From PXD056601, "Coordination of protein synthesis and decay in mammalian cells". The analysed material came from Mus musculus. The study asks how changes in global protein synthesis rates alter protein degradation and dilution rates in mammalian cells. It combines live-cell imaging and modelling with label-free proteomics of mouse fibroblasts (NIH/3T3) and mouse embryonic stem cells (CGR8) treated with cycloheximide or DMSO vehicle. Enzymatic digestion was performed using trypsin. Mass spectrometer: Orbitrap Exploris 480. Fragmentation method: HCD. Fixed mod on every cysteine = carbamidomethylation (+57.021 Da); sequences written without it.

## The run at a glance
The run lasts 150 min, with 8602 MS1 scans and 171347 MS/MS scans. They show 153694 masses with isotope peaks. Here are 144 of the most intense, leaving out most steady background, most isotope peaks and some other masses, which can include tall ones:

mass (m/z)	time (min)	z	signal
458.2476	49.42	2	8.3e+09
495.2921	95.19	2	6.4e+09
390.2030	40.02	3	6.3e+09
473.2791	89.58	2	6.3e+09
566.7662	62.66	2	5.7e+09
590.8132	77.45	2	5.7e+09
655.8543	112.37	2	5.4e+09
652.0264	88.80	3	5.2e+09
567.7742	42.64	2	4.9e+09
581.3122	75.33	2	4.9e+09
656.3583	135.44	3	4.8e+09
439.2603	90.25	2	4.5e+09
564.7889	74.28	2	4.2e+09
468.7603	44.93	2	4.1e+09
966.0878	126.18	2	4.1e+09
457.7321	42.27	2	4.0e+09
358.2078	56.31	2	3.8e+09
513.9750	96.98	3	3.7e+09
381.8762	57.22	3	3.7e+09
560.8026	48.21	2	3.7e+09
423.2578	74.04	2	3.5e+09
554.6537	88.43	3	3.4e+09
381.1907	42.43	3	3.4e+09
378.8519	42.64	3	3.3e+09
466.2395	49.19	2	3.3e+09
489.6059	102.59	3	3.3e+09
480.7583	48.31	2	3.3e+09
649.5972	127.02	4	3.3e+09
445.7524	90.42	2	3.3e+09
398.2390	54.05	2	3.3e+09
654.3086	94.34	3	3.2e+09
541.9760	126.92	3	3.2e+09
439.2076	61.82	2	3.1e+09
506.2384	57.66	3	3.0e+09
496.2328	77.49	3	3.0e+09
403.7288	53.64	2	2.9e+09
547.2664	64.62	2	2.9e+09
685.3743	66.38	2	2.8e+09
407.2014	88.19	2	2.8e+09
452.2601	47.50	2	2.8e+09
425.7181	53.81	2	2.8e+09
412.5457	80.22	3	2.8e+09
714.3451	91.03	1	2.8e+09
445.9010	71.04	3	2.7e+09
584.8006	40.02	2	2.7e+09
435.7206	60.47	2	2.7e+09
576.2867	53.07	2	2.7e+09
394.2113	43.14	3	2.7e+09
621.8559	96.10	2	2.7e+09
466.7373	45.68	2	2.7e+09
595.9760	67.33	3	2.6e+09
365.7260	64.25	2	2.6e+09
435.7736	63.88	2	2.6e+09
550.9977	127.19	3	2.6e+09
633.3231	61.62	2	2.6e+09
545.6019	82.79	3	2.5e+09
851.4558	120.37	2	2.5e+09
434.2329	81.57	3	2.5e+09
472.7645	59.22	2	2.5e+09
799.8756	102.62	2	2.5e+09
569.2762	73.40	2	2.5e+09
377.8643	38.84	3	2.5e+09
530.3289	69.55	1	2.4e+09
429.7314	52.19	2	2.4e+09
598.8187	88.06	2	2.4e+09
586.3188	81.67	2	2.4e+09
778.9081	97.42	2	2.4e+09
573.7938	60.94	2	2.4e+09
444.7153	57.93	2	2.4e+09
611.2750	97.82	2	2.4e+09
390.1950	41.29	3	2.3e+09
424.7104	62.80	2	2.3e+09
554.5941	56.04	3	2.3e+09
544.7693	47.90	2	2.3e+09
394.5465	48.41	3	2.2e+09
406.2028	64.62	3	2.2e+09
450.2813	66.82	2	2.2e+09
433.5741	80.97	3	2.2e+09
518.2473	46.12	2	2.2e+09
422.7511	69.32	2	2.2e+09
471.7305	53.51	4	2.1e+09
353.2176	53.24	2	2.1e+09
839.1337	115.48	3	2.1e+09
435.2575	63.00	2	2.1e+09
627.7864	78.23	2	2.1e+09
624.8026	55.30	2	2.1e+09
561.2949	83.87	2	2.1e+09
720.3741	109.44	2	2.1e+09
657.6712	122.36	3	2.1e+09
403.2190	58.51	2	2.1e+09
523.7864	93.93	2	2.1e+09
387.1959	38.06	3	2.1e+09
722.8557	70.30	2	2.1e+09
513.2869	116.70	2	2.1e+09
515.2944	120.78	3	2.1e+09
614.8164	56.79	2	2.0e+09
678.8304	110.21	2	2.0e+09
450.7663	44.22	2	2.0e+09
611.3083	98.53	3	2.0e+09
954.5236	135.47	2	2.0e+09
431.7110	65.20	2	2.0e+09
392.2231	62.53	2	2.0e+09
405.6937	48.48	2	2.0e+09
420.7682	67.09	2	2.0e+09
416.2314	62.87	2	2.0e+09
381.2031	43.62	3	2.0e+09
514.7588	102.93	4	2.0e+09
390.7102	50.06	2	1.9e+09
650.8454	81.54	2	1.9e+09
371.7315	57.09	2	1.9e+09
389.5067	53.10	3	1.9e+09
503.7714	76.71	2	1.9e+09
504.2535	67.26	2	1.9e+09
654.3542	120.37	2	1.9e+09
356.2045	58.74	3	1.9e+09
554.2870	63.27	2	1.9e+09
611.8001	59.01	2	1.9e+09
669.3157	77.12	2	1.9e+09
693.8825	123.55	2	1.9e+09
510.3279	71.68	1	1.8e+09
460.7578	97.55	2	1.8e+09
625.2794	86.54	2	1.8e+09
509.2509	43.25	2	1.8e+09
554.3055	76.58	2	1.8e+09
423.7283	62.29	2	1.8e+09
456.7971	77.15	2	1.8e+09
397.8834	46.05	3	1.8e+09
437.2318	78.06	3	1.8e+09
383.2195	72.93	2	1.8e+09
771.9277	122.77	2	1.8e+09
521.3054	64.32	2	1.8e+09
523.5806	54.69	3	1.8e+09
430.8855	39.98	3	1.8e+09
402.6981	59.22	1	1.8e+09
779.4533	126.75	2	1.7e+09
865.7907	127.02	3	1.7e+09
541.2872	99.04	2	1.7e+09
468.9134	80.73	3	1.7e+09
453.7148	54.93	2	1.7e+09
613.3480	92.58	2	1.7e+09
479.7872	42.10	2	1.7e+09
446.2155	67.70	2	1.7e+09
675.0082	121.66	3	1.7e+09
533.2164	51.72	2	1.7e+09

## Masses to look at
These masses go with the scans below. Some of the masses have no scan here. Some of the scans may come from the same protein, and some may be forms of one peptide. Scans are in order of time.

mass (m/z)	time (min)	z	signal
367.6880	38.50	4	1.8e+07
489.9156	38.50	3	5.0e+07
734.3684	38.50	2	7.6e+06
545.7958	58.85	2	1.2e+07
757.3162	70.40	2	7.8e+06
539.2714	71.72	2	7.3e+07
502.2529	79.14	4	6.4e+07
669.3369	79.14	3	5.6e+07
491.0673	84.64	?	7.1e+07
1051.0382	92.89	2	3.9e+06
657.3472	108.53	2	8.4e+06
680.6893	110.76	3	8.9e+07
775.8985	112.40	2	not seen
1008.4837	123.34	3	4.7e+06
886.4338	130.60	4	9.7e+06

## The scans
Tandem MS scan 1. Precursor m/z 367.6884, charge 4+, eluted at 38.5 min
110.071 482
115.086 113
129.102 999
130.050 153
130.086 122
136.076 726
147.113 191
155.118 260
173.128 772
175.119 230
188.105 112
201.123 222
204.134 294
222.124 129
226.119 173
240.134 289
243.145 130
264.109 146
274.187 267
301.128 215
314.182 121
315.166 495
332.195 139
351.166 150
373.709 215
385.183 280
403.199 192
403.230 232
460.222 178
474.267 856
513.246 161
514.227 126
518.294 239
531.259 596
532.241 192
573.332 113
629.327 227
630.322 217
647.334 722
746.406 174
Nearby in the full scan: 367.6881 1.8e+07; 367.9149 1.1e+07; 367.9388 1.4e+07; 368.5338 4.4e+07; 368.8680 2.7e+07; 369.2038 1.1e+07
Possible sequences:
1. EKYEATVEENKK (prob. 0.90)
From: c-Myc-binding protein (Mycbp, Q9EQS3)
Fragment assignments:
mz,ion
129.102,y1-H2O+
130.086,y1-NH3+
136.076,Imm-Y
147.113,y1+
240.134,b2-H2O+
315.166,y5-H2O++
373.709,y6++
403.199,b3-H2O+
518.294,y4+
532.241,b4-H2O+
629.327,y5-H2O+
647.334,y5+
746.406,y6+
Likely also present: KAMEAVAAQGK/3 at m/z 368.53, with y2+ 204.134, y3+ 332.195, y4+ 403.230, b4+ 460.222, y5+ 474.267, b5+ 531.259, y6+ 573.332

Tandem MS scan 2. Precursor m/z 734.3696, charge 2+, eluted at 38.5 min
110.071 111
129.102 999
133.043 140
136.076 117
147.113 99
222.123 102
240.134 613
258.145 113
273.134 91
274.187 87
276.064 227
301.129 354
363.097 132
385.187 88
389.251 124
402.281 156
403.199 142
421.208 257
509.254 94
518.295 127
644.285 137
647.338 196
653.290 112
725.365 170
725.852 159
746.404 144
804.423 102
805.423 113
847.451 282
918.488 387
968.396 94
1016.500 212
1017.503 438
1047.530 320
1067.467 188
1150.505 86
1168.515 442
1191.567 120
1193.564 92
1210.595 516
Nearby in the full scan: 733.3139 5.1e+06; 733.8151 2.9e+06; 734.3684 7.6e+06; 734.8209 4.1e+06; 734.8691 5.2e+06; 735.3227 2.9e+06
The same neutral mass as scan 1, at another charge and at about the same time. The peaks in common include scan 1's y1+, y4+, y5+ and y6+.
Possible sequences:
1. EKYEATVEENKK (prob. 0.99)
From: c-Myc-binding protein (Mycbp, Q9EQS3)
Fragment assignments:
mz,ion
129.102,y1-H2O+
136.076,Imm-Y
147.113,y1+
240.134,b2-H2O+
258.145,b2+
389.251,y3+
403.199,b3-H2O+
421.208,b3+
518.295,y4+
647.338,y5+
725.365,precursor-H2O++
725.852,precursor-NH3++
746.404,y6+
847.451,y7+
918.488,y8+
1047.530,y9+
1193.564,y10-NH3+
1210.595,y10+
Likely also present: CDSSPDSAEDVRK/2 at m/z 733.31, with b2+ 276.064, b3+ 363.097, y3+ 402.281, y7+ 804.423, y9+ 1016.500

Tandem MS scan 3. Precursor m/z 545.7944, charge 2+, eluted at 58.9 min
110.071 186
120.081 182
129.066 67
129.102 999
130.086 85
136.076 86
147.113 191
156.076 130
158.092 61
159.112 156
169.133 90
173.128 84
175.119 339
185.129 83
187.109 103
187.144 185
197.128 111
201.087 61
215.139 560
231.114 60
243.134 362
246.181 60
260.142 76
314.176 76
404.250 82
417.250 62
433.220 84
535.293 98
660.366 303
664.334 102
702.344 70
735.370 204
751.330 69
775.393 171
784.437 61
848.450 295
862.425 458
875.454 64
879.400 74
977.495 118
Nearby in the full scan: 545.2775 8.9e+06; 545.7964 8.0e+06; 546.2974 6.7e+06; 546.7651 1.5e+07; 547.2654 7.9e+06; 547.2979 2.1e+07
Possible sequences:
1. LELAEMKEK (prob. 0.99)
From: c-Myc-binding protein (Mycbp, Q9EQS3)
Fragment assignments:
mz,ion
129.102,y1-H2O+
130.086,y1-NH3+
147.113,y1+
215.139,a2+
243.134,b2+
404.250,y3+
535.293,y4+
664.334,y5+
735.370,y6+
848.450,y7+
977.495,y8+

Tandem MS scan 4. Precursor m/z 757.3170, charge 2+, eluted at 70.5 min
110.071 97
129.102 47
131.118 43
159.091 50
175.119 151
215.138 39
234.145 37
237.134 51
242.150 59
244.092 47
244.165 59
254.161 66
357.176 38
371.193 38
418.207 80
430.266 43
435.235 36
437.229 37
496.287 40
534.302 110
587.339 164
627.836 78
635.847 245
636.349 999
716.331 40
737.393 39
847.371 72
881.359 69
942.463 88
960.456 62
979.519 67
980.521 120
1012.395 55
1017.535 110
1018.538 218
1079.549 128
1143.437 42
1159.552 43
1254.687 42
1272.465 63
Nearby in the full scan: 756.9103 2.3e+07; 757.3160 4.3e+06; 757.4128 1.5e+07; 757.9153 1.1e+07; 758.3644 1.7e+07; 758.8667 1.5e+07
Possible sequences:
1. LQEMMGTMCQER (prob. 0.90)
From: tRNA N6-adenosine threonylcarbamoyltransferase (Osgep, Q8BWU5)
Fragment assignments:
mz,ion
175.119,y1+
242.150,b2+
371.193,b3+
881.359,y7+
1012.395,y8+
1143.437,y9+
Likely also present: LEPRPSVAEVPYR/2 at m/z 756.91, with y3+ 435.235, b4+ 496.287, y4+ 534.302, b9+ 979.519, y9+ 1017.535

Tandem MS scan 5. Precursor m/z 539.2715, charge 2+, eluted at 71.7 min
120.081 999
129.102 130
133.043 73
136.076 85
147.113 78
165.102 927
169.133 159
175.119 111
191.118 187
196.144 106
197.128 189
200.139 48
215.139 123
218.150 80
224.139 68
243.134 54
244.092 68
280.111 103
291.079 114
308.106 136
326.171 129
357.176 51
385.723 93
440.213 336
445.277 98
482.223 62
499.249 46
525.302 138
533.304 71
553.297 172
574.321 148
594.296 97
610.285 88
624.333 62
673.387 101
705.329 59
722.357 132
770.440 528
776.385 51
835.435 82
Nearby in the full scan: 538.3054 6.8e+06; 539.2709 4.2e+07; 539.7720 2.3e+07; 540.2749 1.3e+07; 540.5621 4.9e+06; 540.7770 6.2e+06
Possible sequences:
1. FCPVENIAK (prob. 0.99)
From: Mitochondrial-processing peptidase subunit alpha (Pmpca, Q9DC61)
Fragment assignments:
mz,ion
120.081,Imm-F
129.102,y1-H2O+
133.043,Imm-C(cam)
147.113,y1+
200.139,y2-H2O+
218.150,y2+
280.111,a2+
308.106,b2+
326.171,int PVE
357.176,int ENI
385.723,y7++
440.213,int PVEN
445.277,y4+
553.297,int PVENI
574.321,y5+
624.333,int PVENIA
673.387,y6+
770.440,y7+

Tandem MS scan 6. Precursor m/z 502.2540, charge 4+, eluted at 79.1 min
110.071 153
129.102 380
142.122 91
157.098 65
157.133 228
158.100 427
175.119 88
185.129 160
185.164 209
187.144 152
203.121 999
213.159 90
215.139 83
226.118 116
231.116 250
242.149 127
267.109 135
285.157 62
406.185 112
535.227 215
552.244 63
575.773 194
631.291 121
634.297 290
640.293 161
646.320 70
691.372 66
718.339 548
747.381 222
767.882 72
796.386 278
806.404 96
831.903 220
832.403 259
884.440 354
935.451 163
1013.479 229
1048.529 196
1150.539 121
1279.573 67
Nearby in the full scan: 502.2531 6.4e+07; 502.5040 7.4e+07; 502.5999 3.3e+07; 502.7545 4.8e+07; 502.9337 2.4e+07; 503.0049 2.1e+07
Possible sequences:
1. MVLAGVGVEHEHLVECAR (prob. 0.99)
From: Mitochondrial-processing peptidase subunit alpha (Pmpca, Q9DC61)
Fragment assignments:
mz,ion
110.071,Imm-H
129.102,int GV-CO
157.098,int GV
157.133,int LA-CO
175.119,y1+
185.129,int LA
185.164,int VL-CO
203.121,a2+
213.159,int VL
231.116,b2+
242.149,int LAG
267.109,int EH
285.157,int AGVG
406.185,y3+
535.227,y4+
575.773,y9++
631.291,y10-H2O++
634.297,y5+
640.293,y10++
718.339,y12++
747.381,y6+
796.386,y14++
831.903,y15++
832.403,y15++ 13C
884.440,y7+
1013.479,y8+
1150.539,y9+
1279.573,y10+

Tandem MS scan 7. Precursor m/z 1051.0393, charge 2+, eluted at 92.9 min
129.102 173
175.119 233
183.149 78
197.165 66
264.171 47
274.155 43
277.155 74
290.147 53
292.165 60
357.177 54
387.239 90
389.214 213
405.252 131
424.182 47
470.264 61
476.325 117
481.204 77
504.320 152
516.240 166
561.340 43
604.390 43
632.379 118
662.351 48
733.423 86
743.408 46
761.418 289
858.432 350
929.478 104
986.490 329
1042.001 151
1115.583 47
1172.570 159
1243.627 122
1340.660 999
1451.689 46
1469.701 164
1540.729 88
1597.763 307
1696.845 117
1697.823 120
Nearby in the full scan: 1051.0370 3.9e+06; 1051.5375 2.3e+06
Possible sequences:
1. KYLVGAEPAWGAPGTVDVDR (prob. 0.99)
From: Mitochondrial-processing peptidase subunit alpha (Pmpca, Q9DC61)
Fragment assignments:
mz,ion
175.119,y1+
264.171,a2+
274.155,b2-H2O+
277.155,int YL
290.147,y2+
292.165,b2+
357.177,int VGAE
387.239,b3-H2O+
389.214,y3+
405.252,b3+
476.325,a4+
504.320,b4+
561.340,b5+
632.379,b6+
733.423,a7+
743.408,b7-H2O+
761.418,b7+
858.432,y8+
929.478,y9+
986.490,y10+
1115.583,b10+
1172.570,y11+
1340.660,y13+
1451.689,y14-H2O+
1469.701,y14+
1540.729,y15+
1597.763,y16+
1696.845,y17+

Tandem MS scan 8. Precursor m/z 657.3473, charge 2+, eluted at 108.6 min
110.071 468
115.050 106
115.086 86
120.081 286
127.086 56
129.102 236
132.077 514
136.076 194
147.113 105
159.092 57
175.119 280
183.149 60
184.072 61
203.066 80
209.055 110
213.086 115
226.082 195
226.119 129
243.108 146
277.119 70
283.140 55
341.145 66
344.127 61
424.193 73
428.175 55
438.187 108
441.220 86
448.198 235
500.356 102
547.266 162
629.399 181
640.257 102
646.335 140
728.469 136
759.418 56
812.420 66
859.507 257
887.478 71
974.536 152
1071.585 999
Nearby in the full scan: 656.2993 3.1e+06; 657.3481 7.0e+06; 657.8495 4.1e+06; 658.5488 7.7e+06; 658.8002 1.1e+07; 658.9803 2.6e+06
Possible sequences:
1. NQPDMVELLVR (prob. 0.99)
From: Ankyrin repeat and SOCS box protein 6 (Asb6, Q91ZU1)
Fragment assignments:
mz,ion
175.119,y1+
226.082,b2-NH3+
243.108,b2+
341.145,int QPD
344.127,int PDM
500.356,y4+
629.399,y5+
728.469,y6+
859.507,y7+
974.536,y8+
1071.585,y9+

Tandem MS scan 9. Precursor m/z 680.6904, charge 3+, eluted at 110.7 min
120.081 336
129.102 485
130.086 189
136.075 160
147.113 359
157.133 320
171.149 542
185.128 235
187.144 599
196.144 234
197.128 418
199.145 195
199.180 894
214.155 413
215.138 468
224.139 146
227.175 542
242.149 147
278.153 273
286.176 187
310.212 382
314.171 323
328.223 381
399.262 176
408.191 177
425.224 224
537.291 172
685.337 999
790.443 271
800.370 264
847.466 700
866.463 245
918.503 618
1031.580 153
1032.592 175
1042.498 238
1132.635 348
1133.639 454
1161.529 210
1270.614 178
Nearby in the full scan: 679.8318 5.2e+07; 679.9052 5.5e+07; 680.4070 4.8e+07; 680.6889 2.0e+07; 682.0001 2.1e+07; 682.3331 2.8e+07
Possible sequences: no reliable match
Some peaks fit a peptide that may have been co-isolated: IITLAGPTNAIFK/2 at m/z 679.90, with y1+ 147.113, b2+ 227.175, b3+ 328.223, y7+ 790.443, y8+ 847.466, y9+ 918.503, y11+ 1132.635

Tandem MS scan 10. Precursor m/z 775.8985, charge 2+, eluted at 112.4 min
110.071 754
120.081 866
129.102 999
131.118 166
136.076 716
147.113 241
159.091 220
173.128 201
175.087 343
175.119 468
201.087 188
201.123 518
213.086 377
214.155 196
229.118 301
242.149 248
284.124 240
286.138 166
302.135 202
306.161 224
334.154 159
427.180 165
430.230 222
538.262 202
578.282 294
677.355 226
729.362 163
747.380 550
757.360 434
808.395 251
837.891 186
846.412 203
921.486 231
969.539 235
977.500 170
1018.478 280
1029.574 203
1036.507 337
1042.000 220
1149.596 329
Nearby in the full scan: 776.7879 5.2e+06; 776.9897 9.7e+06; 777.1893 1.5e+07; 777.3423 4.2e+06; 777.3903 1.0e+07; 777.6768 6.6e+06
Possible sequences:
1. AETVLDLMVTSSQR via the M+1 peak (prob. 0.99)
From: Ankyrin repeat and SOCS box protein 6 (Asb6, Q91ZU1)
Fragment assignments:
mz,ion
175.119,y1+
201.087,b2+
284.124,b3-H2O+
302.135,b3+
578.282,y5+
677.355,y6+
808.395,y7+
921.486,y8+
1036.507,y9+
1149.596,y10+

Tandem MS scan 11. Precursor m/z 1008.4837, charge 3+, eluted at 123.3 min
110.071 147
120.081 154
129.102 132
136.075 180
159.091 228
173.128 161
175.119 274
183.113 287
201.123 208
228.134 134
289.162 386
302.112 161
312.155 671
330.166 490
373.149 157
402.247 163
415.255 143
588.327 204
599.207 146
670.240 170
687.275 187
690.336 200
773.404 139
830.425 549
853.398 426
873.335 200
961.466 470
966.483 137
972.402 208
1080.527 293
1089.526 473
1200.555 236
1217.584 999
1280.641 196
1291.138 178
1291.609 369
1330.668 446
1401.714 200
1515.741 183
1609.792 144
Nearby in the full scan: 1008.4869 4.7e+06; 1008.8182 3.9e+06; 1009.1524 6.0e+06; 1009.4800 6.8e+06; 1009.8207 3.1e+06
Possible sequences:
1. LSEIPMEACHFVSLESLNLYQNCIR (prob. 0.90)
From: DISP complex protein LRCH3 (Lrch3, Q8BVU0)
Fragment assignments:
mz,ion
110.071,Imm-H
120.081,Imm-F
136.075,Imm-Y
173.128,a2+
175.119,y1+
183.113,b2-H2O+
201.123,b2+
312.155,b3-H2O+
330.166,b3+
690.336,y5+
853.398,y6+
966.483,y7+
1080.527,y8+
1280.641,y10+
1609.792,y13+

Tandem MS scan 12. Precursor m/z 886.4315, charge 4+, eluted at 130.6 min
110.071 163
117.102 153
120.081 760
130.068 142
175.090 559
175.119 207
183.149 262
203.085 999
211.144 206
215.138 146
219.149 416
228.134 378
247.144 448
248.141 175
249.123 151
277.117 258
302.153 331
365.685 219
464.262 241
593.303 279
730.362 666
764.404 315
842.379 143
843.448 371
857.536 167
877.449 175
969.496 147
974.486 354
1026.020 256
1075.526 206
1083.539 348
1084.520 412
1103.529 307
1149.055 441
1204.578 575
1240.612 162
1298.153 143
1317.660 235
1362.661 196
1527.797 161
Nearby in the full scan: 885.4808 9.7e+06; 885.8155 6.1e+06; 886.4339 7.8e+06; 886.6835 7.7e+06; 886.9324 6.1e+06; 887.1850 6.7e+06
Possible sequences:
1. MAVQFELEDLNMRPDPEPLLTEMIHEAAFR (prob. 0.99)
From: Mitochondrial-processing peptidase subunit alpha (Pmpca, Q9DC61)
Fragment assignments:
mz,ion
110.071,Imm-H
120.081,Imm-F
175.090,a2+
175.119,y1+
183.149,int PL-CO
203.085,b2+
211.144,int PL
215.138,int LT
228.134,int VQ
249.123,int FE-CO
277.117,int FE
302.153,b3+
365.685,y6++
464.262,y4+
593.303,y5+
730.362,y6+
764.404,y13++
843.448,y7+
877.449,y15++
974.486,y8+
1103.529,y9+
1204.578,y10+
1240.612,y21++
1317.660,y11+
1362.661,y23++
1527.797,y13+

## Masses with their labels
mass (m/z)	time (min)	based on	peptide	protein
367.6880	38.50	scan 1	EKYEATVEENKK	Mycbp
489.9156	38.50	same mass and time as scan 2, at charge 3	EKYEATVEENKK	Mycbp
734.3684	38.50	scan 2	EKYEATVEENKK	Mycbp
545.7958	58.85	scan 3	LELAEMKEK	Mycbp
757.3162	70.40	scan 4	LQEMMGTMCQER	Osgep
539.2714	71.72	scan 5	FCPVENIAK	Pmpca
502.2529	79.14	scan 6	MVLAGVGVEHEHLVECAR	Pmpca
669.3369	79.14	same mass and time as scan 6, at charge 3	MVLAGVGVEHEHLVECAR	Pmpca
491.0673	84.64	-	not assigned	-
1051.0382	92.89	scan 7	KYLVGAEPAWGAPGTVDVDR	Pmpca
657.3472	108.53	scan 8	NQPDMVELLVR	Asb6
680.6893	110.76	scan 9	not assigned	-
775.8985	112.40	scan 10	AETVLDLMVTSSQR via the M+1 peak	Asb6
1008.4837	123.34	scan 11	LSEIPMEACHFVSLESLNLYQNCIR	Lrch3
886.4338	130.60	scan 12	MAVQFELEDLNMRPDPEPLLTEMIHEAAFR	Pmpca

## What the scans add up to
- Scans 1, 2 and 3: 2 peptides of c-Myc-binding protein (Mycbp, Q9EQS3). These scans cover residues 67-85 of its 103 residues.
- Scans 5, 6, 7 and 12: 4 peptides of Mitochondrial-processing peptidase subunit alpha (Pmpca, Q9DC61). These scans cover residues 185-214, 223-231 and 250-287 of its 524 residues.
- Scans 8 and 10: 2 peptides of Ankyrin repeat and SOCS box protein 6 (Asb6, Q91ZU1). These scans cover residues 112-122 and 324-337 of its 418 residues.